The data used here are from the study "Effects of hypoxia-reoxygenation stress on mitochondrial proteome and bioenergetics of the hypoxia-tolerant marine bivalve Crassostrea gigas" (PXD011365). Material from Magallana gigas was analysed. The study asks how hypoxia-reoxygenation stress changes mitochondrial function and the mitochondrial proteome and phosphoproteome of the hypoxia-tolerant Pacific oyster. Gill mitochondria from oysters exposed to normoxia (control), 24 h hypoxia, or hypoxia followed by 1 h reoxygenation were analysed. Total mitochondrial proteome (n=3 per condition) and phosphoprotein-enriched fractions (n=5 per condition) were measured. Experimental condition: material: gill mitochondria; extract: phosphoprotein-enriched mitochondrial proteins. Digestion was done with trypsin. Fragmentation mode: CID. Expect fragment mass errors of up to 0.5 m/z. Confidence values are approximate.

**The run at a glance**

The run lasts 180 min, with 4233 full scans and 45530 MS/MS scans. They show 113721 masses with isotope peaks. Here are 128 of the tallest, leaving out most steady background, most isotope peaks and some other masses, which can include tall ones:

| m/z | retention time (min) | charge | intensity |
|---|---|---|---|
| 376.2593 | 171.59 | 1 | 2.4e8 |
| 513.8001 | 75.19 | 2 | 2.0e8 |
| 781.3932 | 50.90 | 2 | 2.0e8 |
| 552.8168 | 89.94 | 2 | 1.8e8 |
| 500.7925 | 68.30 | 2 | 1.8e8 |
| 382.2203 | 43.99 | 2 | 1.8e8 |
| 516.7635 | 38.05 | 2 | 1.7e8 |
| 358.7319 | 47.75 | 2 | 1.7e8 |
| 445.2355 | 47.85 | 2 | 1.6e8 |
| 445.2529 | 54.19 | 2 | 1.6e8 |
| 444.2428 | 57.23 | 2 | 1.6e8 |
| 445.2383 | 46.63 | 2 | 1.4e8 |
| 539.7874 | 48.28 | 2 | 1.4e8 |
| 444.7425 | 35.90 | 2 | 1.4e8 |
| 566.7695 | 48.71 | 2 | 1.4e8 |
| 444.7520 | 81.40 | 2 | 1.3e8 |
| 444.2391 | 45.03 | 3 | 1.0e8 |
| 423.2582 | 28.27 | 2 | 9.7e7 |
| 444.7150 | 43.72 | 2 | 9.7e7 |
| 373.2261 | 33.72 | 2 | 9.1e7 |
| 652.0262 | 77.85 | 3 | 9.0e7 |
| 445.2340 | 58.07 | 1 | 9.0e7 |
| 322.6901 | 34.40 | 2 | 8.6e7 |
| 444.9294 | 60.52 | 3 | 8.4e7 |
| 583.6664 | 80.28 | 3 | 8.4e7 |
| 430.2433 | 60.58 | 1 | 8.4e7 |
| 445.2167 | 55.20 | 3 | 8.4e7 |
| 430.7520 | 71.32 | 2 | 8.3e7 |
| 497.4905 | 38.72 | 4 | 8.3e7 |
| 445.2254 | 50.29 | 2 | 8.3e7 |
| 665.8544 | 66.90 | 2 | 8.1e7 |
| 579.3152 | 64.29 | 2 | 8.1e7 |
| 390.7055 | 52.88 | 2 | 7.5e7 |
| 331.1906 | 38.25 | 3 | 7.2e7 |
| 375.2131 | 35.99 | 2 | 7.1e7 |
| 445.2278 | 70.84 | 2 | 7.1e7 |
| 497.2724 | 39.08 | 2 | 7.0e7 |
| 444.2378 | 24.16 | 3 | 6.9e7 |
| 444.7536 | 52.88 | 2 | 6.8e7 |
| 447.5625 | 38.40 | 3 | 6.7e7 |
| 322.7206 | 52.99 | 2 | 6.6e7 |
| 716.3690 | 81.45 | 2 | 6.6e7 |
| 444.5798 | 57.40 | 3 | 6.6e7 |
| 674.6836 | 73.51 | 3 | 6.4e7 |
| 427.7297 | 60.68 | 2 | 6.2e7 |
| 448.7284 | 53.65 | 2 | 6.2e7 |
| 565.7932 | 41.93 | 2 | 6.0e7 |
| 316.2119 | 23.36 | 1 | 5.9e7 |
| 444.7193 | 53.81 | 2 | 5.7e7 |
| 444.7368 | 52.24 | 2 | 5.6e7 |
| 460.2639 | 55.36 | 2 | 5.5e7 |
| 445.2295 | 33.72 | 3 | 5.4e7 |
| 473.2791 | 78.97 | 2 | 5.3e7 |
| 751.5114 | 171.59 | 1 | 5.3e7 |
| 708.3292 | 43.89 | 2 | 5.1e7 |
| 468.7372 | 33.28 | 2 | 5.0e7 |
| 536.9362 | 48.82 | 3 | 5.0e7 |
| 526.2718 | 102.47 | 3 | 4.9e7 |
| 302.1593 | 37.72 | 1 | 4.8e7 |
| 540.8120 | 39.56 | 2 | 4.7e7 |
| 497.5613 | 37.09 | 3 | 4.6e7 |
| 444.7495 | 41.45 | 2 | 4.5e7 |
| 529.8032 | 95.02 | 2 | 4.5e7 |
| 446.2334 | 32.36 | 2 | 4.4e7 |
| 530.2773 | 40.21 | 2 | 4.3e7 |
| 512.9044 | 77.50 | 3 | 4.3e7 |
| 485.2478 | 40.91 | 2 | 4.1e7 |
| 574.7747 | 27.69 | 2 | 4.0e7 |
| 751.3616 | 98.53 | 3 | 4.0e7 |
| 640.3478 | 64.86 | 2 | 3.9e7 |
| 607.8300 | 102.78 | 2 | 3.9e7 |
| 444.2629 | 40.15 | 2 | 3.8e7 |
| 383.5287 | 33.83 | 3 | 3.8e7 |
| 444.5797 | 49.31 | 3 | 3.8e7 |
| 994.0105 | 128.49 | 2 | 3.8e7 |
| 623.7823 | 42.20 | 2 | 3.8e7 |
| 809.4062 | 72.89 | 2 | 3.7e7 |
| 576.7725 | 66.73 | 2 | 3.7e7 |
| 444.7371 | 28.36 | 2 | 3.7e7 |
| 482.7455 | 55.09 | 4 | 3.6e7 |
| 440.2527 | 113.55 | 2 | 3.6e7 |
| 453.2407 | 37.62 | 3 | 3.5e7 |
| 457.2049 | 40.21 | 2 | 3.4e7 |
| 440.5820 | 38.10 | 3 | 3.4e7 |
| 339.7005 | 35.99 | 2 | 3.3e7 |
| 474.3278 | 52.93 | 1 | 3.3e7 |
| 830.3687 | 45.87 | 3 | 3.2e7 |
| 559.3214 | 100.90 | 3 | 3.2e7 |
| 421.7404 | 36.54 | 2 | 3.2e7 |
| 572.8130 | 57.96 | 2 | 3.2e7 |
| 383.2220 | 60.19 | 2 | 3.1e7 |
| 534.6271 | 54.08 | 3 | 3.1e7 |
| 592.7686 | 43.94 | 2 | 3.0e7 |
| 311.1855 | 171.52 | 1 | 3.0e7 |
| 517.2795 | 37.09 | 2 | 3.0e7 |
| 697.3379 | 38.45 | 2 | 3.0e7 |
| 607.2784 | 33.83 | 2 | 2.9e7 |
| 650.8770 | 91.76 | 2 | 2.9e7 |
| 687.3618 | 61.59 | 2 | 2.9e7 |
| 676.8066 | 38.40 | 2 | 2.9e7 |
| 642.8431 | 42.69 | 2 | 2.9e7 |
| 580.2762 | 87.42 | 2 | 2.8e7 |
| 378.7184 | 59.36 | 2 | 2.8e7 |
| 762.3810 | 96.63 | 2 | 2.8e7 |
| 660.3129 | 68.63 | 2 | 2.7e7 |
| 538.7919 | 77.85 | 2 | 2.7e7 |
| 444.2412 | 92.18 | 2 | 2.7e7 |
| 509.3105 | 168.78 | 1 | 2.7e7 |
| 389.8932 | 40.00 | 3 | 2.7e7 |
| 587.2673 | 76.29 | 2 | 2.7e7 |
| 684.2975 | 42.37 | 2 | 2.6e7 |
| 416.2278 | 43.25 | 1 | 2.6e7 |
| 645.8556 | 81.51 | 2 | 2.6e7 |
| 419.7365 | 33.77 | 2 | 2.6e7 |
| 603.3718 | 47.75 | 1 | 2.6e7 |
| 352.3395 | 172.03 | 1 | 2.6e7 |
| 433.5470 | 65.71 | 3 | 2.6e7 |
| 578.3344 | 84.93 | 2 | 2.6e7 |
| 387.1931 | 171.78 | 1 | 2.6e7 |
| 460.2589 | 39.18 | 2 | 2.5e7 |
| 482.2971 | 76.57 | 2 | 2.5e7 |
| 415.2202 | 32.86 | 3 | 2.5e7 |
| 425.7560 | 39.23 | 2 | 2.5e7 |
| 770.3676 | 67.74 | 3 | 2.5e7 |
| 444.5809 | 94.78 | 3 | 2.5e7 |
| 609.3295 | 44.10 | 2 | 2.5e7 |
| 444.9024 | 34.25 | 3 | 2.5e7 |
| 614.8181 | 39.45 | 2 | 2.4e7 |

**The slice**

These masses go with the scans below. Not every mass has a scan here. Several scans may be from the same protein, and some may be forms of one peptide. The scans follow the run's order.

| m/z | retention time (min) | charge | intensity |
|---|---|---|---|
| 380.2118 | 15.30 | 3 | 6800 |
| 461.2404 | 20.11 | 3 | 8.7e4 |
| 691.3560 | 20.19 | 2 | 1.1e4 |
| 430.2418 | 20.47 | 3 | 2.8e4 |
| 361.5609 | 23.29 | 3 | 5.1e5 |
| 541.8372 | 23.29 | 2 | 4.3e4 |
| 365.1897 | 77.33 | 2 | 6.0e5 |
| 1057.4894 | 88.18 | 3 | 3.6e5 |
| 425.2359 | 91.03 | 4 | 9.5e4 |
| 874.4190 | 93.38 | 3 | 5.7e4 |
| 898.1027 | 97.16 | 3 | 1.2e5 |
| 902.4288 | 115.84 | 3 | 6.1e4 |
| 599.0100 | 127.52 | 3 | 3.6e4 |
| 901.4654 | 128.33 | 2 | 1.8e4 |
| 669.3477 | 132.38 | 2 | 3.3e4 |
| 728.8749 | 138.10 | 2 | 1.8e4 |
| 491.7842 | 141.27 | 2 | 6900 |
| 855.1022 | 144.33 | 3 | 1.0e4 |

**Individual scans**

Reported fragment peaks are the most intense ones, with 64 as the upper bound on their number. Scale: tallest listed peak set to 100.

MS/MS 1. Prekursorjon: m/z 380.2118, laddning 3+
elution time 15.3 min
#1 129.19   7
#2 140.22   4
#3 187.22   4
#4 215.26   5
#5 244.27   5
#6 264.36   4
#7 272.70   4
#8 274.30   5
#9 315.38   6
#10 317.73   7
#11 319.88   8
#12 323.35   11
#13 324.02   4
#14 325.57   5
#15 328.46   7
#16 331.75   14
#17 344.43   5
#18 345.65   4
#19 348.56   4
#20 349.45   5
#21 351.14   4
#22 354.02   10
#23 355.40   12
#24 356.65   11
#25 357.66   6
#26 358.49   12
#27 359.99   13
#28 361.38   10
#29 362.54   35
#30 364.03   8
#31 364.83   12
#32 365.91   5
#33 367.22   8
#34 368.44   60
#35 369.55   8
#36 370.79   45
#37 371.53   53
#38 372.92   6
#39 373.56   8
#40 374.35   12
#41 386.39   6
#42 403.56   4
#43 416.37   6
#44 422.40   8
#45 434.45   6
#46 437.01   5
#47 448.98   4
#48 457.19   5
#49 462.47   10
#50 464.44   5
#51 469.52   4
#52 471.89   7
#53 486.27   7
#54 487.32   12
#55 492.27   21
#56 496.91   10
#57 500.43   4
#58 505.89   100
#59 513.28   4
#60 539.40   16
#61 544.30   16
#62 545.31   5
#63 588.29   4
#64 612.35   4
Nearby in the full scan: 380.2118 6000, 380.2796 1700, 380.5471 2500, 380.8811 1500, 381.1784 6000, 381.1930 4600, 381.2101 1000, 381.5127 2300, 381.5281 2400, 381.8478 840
Identified fragments: nothing assigned
Best candidate: no confident match

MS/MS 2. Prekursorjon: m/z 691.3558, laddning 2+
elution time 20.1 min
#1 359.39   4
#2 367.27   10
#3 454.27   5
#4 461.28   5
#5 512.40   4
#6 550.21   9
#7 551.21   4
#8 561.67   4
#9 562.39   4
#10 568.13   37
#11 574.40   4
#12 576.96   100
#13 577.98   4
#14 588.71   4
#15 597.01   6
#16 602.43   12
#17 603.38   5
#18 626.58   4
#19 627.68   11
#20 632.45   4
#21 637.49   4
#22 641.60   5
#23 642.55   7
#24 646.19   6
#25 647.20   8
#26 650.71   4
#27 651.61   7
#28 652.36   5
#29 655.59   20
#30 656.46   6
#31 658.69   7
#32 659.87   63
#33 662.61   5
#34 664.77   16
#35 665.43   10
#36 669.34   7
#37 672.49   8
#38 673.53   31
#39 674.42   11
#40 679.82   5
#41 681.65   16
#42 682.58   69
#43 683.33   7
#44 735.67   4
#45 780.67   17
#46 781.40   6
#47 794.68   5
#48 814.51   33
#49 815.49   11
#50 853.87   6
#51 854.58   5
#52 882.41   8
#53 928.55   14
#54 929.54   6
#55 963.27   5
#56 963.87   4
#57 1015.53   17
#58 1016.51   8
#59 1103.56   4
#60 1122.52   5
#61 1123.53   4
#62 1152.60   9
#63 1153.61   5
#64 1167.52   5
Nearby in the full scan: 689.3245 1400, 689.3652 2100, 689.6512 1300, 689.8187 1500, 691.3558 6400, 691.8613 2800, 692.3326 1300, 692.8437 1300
Identified fragments: 602.43 [y6], 814.51 [y8 +PD], 928.55 [y9 +N], 1015.53 [y10 +S], 1152.60 [y11 +H], 576.96 [y11^2], 367.27 [b3 +TQH], 454.27 [b4 +S], 665.43 [b6 +NP], 1122.52 [b11], 550.21 [b5-H2O], 568.13 [b5 or y11-H2O^2], 682.58 [prec-H2O^2], 603.38 [y6 isotope], 815.49 [y8 isotope], 929.54 [y9 isotope], 1016.51 [y10 isotope], 1123.53 [b11 isotope], 1153.61 [y11 isotope]
Best candidate: TQHSNPDGSVVIK, probability 99%
From: Zinc transporter ZIP9-B (CGI_10020242, K1R4Q5, Magallana gigas)

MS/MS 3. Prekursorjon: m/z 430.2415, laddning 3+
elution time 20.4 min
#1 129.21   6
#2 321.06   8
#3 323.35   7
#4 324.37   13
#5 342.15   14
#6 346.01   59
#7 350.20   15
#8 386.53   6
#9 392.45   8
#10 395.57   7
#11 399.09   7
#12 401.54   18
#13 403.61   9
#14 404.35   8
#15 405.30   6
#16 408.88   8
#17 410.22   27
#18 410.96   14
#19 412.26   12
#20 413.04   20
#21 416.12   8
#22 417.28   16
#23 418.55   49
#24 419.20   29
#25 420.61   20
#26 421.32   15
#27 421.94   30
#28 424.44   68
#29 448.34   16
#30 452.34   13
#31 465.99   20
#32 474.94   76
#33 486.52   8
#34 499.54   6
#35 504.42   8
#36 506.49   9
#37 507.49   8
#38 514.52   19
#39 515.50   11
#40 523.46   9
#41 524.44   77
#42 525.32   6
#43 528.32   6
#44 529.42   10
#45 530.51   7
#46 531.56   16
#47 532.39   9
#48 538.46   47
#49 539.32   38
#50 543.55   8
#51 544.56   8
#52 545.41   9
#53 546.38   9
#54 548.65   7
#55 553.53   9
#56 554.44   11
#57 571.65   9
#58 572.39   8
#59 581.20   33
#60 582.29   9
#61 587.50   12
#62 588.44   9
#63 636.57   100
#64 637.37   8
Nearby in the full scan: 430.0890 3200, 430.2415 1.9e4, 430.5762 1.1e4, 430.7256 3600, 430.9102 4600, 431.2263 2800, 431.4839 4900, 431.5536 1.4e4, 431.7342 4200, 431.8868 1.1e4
Identified fragments: 448.34 [y4], 346.01 [y6^2 +NK], 410.22 [y7^2 +E], 474.94 [y8^2 +E], 524.44 [y9^2 +V], 581.20 [y10^2 +I], 421.32 [b7^2], 452.34 [b4-H2O], 424.44 [prec-H2O^3]
Best candidate: QIVEENKSTLK, probability 95%
From: Transmembrane protein 208 (CGI_10017718, K1P948, Magallana gigas)

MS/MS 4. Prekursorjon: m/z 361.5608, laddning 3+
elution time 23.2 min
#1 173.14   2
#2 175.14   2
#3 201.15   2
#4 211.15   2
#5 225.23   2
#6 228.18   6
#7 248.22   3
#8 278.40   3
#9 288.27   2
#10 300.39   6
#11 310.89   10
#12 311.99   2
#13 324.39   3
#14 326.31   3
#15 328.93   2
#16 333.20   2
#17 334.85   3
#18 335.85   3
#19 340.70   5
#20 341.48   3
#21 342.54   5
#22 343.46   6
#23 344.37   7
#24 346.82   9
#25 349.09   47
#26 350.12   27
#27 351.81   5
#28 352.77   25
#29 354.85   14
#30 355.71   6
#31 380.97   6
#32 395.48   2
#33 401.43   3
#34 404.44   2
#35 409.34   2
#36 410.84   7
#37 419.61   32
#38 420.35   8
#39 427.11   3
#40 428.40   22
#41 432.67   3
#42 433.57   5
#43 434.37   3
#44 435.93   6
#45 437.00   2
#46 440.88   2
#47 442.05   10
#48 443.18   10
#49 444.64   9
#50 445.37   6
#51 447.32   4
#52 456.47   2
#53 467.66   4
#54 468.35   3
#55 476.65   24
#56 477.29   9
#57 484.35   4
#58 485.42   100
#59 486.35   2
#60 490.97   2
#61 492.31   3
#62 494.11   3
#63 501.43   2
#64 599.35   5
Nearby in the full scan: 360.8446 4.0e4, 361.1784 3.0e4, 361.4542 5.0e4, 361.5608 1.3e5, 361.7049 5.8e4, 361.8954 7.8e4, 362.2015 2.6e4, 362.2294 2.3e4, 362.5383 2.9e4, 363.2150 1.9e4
Identified fragments: 175.14 [y1 +R], 288.27 [y2 +I], 599.35 [y5 +PTL], 428.40 [y7^2 +QK], 485.42 [y8^2 +N], 228.18 [b2 +IN]
Best candidate: INQKPTLIR, probability 99%
From: Cyclin-like domain-containing protein (A0A8W8KX17, Magallana gigas)

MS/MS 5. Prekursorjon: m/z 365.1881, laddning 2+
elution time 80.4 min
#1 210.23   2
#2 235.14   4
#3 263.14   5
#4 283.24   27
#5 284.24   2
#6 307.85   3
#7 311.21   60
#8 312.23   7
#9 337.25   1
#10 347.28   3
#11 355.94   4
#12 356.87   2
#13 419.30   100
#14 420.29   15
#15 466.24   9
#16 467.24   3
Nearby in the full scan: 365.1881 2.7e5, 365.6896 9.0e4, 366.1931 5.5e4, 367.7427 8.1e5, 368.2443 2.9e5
Identified fragments: nothing assigned
Best candidate: none found

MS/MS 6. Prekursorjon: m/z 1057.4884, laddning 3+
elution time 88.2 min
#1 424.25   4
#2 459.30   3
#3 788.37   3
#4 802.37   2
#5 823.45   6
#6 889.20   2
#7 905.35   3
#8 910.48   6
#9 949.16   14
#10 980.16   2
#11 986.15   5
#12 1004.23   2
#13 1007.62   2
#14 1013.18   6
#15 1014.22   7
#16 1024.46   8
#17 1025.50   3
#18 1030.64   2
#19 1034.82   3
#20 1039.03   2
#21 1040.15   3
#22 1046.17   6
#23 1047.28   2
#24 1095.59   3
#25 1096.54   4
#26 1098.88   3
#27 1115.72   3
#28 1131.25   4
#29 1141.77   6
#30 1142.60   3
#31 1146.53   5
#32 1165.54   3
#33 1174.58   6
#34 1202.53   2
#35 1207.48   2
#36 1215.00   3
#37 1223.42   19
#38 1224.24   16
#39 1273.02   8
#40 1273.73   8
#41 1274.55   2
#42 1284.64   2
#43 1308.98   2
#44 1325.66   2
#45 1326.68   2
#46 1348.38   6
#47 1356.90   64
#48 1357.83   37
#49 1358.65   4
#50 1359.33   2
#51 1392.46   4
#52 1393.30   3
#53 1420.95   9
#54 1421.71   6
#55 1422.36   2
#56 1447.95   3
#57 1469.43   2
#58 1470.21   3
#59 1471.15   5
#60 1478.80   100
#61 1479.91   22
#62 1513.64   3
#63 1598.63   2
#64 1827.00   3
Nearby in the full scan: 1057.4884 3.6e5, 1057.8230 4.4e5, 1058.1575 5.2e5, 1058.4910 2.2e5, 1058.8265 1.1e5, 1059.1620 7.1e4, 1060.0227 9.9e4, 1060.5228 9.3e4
Identified fragments: 823.45 [y7], 910.48 [y8 +S], 1096.54 [y10 +AN[+0.9840]], 1325.66 [y12 +TQ], 949.16 [y17^2], 1356.90 [y25^2], 1420.95 [y27^2 +GA], 1131.25 [b22^2], 1174.58 [b23^2 +S], 1223.42 [b24^2 or y22^2]
Best candidate: SQNGAPAVYSAVKPSDSWTQAN[+0.9840]SPTGYEEK, probability 65%; SQNGAPAVYSAVKPSDSWTQ[+0.9840]ANSPTGYEEK, probability 20%; SQN[+0.9840]GAPAVYSAVKPSDSWTQANSPTGYEEK, probability 10%
The doubt is over which residue is modified.
From: Uncharacterized protein (CGI_10006212, K1PVM7, Magallana gigas)

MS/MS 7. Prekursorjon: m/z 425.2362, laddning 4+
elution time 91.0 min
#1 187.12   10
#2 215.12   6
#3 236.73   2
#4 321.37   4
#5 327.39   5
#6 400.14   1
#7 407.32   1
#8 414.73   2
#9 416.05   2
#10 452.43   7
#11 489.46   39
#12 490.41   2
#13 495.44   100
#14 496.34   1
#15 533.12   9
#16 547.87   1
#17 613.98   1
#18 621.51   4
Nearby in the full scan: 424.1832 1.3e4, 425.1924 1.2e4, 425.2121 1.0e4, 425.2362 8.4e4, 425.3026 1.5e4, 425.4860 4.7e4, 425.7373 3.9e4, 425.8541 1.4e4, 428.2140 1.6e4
Identified fragments: 236.73 [y4^2], 327.39 [y8^3], 621.51 [y10^2 +FD], 414.73 [y10^3], 452.43 [y11^3 +I], 495.44 [y12^3 +E], 533.12 [y13^3 +L], 215.12 [b2 +TL], 187.12 [a2]
Best candidate: TLEIFDEKLHPLSR, probability 99%
From: Cyclin-like domain-containing protein (A0A8W8KX17, Magallana gigas)

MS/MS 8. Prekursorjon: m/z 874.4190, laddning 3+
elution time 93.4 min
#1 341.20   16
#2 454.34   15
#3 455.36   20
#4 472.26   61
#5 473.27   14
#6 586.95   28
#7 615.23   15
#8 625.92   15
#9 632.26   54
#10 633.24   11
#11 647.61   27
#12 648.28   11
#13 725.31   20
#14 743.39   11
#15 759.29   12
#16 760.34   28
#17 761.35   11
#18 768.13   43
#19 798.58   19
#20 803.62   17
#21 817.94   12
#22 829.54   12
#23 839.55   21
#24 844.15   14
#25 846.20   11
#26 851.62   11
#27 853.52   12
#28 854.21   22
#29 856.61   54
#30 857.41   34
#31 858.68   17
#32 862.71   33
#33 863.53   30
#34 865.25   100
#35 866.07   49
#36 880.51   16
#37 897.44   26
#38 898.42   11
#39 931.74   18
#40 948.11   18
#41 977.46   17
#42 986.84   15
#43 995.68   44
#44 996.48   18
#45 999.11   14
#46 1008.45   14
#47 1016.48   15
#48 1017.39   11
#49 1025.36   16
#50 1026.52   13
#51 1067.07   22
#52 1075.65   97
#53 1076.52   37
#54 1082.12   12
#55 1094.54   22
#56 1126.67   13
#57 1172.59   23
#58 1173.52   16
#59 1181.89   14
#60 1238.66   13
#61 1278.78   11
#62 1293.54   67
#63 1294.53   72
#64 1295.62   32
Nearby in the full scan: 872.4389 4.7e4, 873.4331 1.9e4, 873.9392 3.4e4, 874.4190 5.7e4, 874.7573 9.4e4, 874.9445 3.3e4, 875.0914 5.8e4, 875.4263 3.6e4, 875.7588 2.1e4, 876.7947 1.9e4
Identified fragments: 472.26 [y4], 632.26 [y5 +C[+57.0215]], 760.34 [y6 +Q], 1016.48 [y8 +QQ], 625.92 [y10^2 +YA], 725.31 [y12^2 +AQ], 862.71 [y14^2 +QF], 948.11 [y16^2 +AV], 1126.67 [y19^2 +QQT], 897.44 [b9], 1172.59 [b11 +QF], 586.95 [b11^2], 768.13 [b14^2 +AQY], 803.62 [b15^2 +A], 931.74 [b17^2 +QQ], 995.68 [b18^2 +Q], 1075.65 [b19^2 +C[+57.0215]], 615.23 [y5-NH3], 473.27 [y4 isotope], 633.24 [y5 isotope], 761.35 [y6 isotope], 898.42 [b9 isotope], 1017.39 [y8 isotope], 1173.52 [b11 isotope]
Best candidate: AALNQQTAVQFAQYAQQQC[+57.0215]PNNK, probability 99%
From: Golgi resident protein GCP60 (A0A8W8HQQ9, Magallana gigas)

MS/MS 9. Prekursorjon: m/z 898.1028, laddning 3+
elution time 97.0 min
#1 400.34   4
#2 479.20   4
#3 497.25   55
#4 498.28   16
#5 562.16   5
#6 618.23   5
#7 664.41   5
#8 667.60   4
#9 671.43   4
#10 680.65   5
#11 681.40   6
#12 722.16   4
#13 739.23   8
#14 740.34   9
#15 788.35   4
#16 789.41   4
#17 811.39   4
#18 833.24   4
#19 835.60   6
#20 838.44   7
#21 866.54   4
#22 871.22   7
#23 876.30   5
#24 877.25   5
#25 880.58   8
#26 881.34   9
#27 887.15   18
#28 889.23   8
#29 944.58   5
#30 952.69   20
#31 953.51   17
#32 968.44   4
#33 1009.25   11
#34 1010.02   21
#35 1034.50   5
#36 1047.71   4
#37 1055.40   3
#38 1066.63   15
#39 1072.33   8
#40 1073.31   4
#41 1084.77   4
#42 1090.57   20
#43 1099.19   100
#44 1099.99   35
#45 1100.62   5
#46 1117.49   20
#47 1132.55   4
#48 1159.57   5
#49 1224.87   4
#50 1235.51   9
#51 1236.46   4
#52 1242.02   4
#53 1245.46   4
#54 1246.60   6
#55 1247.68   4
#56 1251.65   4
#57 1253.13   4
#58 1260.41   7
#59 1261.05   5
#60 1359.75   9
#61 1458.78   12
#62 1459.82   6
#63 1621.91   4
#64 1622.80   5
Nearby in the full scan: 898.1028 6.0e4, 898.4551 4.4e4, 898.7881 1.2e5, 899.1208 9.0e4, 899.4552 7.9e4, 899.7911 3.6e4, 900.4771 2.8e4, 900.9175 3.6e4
Identified fragments: nothing assigned
Best candidate: unassigned

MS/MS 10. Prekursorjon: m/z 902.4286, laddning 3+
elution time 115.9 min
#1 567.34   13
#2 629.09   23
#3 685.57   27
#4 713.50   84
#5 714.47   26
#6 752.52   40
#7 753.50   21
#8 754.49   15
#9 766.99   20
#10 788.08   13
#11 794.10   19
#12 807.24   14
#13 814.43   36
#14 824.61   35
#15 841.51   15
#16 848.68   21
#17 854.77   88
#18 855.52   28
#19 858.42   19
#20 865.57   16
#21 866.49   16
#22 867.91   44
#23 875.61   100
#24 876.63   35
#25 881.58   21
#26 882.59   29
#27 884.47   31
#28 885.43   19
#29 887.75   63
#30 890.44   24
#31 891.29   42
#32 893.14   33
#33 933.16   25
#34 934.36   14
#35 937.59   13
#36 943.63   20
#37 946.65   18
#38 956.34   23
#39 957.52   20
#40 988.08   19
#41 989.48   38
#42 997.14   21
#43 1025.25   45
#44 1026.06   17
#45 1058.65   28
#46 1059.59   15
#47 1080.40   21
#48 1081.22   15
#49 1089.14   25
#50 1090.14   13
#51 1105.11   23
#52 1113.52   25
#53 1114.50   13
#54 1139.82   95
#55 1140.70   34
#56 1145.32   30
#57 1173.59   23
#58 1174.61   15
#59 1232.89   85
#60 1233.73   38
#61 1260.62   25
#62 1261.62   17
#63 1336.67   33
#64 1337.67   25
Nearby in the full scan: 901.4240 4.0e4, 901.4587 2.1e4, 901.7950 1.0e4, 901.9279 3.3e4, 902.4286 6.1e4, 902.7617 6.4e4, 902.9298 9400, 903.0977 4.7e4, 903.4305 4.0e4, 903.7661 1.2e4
Identified fragments: 713.50 [y6], 814.43 [y7 +T], 943.63 [y8 +E], 1058.65 [y9 +D], 1173.59 [y10 +D], 1336.67 [y11 +Y], 794.10 [y13^2 +HL], 875.61 [y14^2 +Y], 933.16 [y15^2 +D], 989.48 [y16^2 +L], 1025.25 [y17^2 +A], 1089.14 [y18^2 +Q], 1139.82 [y19^2 +T], 1232.89 [y21^2 +GE], 854.77 [y22^3 +P], 841.51 [b8], 956.34 [b9 +D], 629.09 [b11^2 +YH], 685.57 [b12^2 +L], 766.99 [b13^2 +Y], 824.61 [b14^2 +D], 946.65 [b16^2 +DE], 997.14 [b17^2 +T], 937.59 [b16-H2O^2], 988.08 [b17-H2O^2], 714.47 [y6 isotope], 1059.59 [y9 isotope], 1174.61 [y10 isotope], 1337.67 [y11 isotope]
Best candidate: [+57.0215]-SPGETQALDYHLYDDETPLSQLR, probability 35%
From: Uncharacterized protein (A0A8W8K383, Magallana gigas), if the peptide is right

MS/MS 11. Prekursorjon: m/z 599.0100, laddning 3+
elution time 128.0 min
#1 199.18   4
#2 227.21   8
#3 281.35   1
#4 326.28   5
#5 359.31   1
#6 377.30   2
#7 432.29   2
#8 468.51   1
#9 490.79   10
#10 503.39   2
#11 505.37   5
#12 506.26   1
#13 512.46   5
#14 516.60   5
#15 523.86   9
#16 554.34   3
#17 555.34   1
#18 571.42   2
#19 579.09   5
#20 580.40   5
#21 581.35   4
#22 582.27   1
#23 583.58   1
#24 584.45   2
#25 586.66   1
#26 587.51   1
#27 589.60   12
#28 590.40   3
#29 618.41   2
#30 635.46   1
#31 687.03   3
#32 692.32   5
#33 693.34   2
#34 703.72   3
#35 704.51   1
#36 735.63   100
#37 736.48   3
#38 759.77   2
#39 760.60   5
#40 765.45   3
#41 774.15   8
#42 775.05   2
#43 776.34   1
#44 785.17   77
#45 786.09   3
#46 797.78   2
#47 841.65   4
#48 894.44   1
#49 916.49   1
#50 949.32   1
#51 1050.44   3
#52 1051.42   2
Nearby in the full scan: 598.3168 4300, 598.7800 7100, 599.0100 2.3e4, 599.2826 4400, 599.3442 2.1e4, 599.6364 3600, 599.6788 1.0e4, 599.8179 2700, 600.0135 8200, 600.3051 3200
Identified fragments: nothing assigned
Best candidate: unknown

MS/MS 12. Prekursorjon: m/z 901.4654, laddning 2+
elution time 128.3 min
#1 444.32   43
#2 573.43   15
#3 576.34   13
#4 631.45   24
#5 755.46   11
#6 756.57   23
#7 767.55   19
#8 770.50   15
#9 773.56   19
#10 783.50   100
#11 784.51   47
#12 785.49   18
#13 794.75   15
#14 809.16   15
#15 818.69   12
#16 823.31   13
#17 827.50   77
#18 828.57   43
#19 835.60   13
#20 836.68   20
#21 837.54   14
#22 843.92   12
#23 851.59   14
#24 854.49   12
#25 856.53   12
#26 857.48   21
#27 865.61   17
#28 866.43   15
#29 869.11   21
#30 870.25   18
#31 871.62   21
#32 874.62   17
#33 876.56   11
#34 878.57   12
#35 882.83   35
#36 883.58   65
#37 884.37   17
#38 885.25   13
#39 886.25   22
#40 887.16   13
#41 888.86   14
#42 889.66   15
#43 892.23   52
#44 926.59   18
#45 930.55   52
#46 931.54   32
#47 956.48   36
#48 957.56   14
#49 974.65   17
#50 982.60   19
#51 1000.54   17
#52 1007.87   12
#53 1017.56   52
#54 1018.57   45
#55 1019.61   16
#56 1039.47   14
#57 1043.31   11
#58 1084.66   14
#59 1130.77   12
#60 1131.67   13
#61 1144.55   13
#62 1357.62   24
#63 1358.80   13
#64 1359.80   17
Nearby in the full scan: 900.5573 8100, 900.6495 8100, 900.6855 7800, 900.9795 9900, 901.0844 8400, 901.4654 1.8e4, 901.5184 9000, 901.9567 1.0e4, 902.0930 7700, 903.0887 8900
Identified fragments: 444.32 [y4], 573.43 [y5 +E], 783.50 [y7 +PL], 930.55 [y8 +F], 1017.56 [y9 +S], 1130.77 [y10 +L], 1359.80 [y12 +ND], 773.56 [y14^2 +DA], 809.16 [y15^2 +A], 865.61 [y16^2 +L], 1357.62 [b13], 854.49 [b9-NH3], 1000.54 [b10-H2O or y9-NH3], 892.23 [prec-H2O^2], 931.54 [y8 isotope], 1358.80 [b13 isotope]
Best candidate: ALADANDLSFPLEPLSK with an M+1 precursor, probability 70%; ALADAN[+0.9840]DLSFPLEPLSK, probability 10%
Either deamidation, or the instrument picked a heavier isotope.
From: Cyclin-like domain-containing protein (A0A8W8KX17, Magallana gigas), if the peptide is right

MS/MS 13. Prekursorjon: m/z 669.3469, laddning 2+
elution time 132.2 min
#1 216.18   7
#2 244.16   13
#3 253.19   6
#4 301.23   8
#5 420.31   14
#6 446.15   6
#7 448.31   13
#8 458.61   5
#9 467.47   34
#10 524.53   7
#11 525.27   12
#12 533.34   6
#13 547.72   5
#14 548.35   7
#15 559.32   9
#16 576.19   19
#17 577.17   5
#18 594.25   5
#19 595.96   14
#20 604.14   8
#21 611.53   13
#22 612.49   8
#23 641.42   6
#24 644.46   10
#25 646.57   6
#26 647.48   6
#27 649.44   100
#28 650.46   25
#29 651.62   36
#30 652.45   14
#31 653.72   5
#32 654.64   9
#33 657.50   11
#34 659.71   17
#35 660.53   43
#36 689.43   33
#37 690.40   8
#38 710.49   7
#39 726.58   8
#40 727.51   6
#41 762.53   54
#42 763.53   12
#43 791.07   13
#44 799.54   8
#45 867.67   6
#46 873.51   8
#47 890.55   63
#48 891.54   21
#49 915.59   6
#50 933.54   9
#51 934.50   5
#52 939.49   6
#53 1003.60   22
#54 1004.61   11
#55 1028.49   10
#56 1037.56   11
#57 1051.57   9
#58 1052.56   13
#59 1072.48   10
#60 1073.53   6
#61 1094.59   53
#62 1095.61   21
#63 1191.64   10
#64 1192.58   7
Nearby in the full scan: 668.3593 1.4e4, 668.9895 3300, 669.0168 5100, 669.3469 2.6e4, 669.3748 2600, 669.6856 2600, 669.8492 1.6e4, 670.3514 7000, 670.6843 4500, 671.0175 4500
Identified fragments: 649.44 [y5], 762.53 [y6 +L], 890.55 [y7 +Q], 1037.56 [y8 +F], 1094.59 [y9 +G], 244.16 [b2 +GW], 301.23 [b3 +G], 448.31 [b4 +F], 576.19 [b5 +Q], 689.43 [b6 +L], 915.59 [b8 +PE], 1028.49 [b9 +L], 1191.64 [b10 +Y], 873.51 [y7-NH3], 559.32 [b5-NH3], 216.18 [a2], 420.31 [a4], 660.53 [prec-H2O^2], 577.17 [b5 isotope], 650.46 [y5 isotope], 690.40 [b6 isotope], 763.53 [y6 isotope], 891.54 [y7 isotope], 1095.61 [y9 isotope], 1192.58 [b10 isotope]
Best candidate: GWGFQLPELYK, probability 99%
From: Golgi resident protein GCP60 (A0A8W8HQQ9, Magallana gigas)

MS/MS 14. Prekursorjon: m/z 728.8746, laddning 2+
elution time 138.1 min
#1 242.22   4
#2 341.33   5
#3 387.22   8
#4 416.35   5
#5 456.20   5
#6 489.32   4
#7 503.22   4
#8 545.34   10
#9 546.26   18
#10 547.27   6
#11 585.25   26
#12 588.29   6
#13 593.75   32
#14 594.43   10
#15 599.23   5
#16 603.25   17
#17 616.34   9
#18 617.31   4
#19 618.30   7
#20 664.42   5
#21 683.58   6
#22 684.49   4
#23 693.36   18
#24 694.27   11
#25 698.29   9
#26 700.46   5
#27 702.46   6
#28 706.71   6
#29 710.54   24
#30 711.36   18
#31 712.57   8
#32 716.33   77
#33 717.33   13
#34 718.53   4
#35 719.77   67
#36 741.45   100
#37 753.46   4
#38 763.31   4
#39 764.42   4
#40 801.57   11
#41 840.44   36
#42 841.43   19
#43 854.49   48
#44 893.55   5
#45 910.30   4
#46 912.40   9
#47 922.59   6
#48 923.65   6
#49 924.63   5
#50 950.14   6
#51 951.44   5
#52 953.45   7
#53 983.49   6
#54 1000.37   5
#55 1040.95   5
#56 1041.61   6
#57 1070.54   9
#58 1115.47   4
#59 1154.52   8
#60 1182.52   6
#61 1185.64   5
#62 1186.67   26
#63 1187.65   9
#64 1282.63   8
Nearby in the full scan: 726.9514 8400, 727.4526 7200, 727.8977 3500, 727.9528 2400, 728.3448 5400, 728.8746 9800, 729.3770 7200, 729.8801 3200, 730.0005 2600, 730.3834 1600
Identified fragments: 416.35 [y3 +LQR], 545.34 [y4 +E], 741.45 [y6 +PV], 854.49 [y7 +L], 983.49 [y8 +E], 1070.54 [y9 +S], 664.42 [y11^2 +WA], 387.22 [b3 +[+42.0106]-SWA], 603.25 [b5 +SE], 716.33 [b6 +L], 912.40 [b8 +PV], 1041.61 [b9 +E], 1154.52 [b10 +L], 1282.63 [b11 +Q], 456.20 [b4-H2O], 585.25 [b5-H2O], 698.29 [b6-H2O], 719.77 [prec-H2O^2], 717.33 [b6 isotope]
Best candidate: [+42.0106]-SWASELPVELQR, probability 99%
From: Trafficking protein particle complex subunit 11 (CGI_10014199, K1QH15, Magallana gigas)

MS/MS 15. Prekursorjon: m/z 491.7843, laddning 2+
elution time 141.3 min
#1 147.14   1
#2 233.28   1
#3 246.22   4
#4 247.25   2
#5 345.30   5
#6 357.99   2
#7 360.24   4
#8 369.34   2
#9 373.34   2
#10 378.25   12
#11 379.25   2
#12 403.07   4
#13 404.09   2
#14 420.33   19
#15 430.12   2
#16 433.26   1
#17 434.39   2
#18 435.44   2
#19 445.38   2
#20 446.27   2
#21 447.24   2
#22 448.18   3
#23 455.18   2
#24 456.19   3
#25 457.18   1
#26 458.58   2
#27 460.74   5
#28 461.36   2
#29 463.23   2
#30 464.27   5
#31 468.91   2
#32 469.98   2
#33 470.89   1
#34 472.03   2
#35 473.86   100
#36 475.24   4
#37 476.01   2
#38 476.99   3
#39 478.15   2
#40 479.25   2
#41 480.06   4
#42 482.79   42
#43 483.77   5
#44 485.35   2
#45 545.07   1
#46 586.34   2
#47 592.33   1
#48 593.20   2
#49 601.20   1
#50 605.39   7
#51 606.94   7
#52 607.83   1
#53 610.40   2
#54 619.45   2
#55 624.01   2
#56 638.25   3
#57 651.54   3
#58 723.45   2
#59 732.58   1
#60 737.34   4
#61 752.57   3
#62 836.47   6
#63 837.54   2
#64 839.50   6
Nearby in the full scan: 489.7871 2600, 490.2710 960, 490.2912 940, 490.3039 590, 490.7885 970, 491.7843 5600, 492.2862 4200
Identified fragments: 246.22 [y2 +VK], 345.30 [y3 +V], 605.39 [y5 +LF], 752.57 [y6 +F], 839.50 [y7 +S], 420.33 [y7^2], 378.25 [b3 +[+42.0106]-TSF], 638.25 [b5 +LF], 737.34 [b6 +V], 836.47 [b7 +V], 475.24 [y4-NH3], 360.24 [b3-H2O], 463.23 [a4], 482.79 [prec-H2O^2], 379.25 [b3 isotope], 837.54 [b7 isotope]
Best candidate: [+42.0106]-TSFLFVVK, probability 98%
From: DUF389 domain-containing protein (A0A8W8MS85, Magallana gigas)

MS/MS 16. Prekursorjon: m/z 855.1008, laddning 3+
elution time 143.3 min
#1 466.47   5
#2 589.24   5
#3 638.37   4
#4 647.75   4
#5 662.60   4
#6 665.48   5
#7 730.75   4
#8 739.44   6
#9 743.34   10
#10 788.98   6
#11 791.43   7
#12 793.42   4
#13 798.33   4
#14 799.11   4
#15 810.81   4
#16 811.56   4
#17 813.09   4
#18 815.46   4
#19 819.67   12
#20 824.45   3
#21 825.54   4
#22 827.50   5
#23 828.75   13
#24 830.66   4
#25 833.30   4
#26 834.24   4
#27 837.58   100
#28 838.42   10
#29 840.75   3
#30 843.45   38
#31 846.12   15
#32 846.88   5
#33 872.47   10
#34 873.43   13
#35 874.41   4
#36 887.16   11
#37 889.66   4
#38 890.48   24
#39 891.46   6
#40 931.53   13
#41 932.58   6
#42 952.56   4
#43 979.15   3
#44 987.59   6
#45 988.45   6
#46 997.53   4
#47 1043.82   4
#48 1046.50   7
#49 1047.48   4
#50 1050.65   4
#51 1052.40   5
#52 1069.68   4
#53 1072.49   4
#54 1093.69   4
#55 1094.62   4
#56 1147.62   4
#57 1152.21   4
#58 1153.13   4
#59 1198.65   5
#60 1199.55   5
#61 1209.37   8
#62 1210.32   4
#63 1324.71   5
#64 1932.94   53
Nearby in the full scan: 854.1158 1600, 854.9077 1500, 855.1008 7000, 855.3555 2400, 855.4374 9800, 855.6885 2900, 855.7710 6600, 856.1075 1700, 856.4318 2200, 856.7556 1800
Identified fragments: 931.53 [y8], 466.47 [y8^2], 1046.50 [y9 +D], 1147.62 [y10 +T], 739.44 [y13^2 +NES], 788.98 [y14^2 +V], 837.58 [y15^2 +P], 887.16 [y16^2 +V], 791.43 [b7], 890.48 [b8 +V], 987.59 [b9 +P], 665.48 [b12^2 +VNE], 979.15 [b18^2], 872.47 [b8-H2O], 873.43 [b8-NH3], 828.75 [y15-H2O^2 or y15-NH3^2], 874.41 [b8-NH3 isotope], 891.46 [b8 isotope], 932.58 [y8 isotope], 1047.48 [y9 isotope]
Best candidate: LGELNTYVPVNESTDPLNEAFIK, probability 90%
From: E1 ubiquitin-activating enzyme (A0A8W8LSU0, Magallana gigas)

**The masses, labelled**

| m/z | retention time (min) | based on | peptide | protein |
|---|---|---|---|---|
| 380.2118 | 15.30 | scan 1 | unknown | - |
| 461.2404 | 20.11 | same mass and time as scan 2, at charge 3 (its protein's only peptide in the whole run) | TQHSNPDGSVVIK | Zinc transporter ZIP9-B (K1R4Q5) (rests on one peptide) |
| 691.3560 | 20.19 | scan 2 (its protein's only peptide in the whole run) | TQHSNPDGSVVIK | Zinc transporter ZIP9-B (K1R4Q5) (rests on one peptide) |
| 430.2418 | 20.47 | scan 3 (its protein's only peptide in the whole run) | QIVEENKSTLK | Transmembrane protein 208 (K1P948) (rests on one peptide) |
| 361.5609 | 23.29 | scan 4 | INQKPTLIR | Cyclin-like domain-containing protein (A0A8W8KX17) |
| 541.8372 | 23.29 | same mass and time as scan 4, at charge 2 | INQKPTLIR | Cyclin-like domain-containing protein (A0A8W8KX17) |
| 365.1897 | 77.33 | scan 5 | unknown | - |
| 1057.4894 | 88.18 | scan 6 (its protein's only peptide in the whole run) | SQNGAPAVYSAVKPSDSWTQAN[+0.9840]SPTGYEEK (site uncertain) | Uncharacterized protein (K1PVM7) (rests on one peptide) |
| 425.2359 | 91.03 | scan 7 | TLEIFDEKLHPLSR | Cyclin-like domain-containing protein (A0A8W8KX17) |
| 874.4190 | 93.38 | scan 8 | AALNQQTAVQFAQYAQQQC[+57.0215]PNNK | Golgi resident protein GCP60 (A0A8W8HQQ9) |
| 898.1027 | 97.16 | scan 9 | unknown | - |
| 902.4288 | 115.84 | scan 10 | [+57.0215]-SPGETQALDYHLYDDETPLSQLR (only a guess) | Uncharacterized protein (A0A8W8K383), if the peptide is right |
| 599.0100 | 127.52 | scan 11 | unknown | - |
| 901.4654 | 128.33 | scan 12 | ALADANDLSFPLEPLSK with an M+1 precursor (uncertain) | Cyclin-like domain-containing protein (A0A8W8KX17), if the peptide is right |
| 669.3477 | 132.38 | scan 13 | GWGFQLPELYK | Golgi resident protein GCP60 (A0A8W8HQQ9) |
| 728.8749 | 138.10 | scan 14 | [+42.0106]-SWASELPVELQR | Trafficking protein particle complex subunit 11 (K1QH15) |
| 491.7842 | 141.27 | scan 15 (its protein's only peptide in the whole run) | [+42.0106]-TSFLFVVK | DUF389 domain-containing protein (A0A8W8MS85) (rests on one peptide) |
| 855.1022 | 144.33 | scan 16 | LGELNTYVPVNESTDPLNEAFIK | E1 ubiquitin-activating enzyme (A0A8W8LSU0) |

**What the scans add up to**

- Scans 4 and 7: 2 peptides of Cyclin-like domain-containing protein (A0A8W8KX17, Magallana gigas). These scans cover residues 162-175 and 335-343 of its 362 residues. Scan 12 may belong here too.
- Scans 8 and 13: 2 peptides of Golgi resident protein GCP60 (A0A8W8HQQ9, Magallana gigas). These scans cover residues 53-63 and 208-230 of its 569 residues.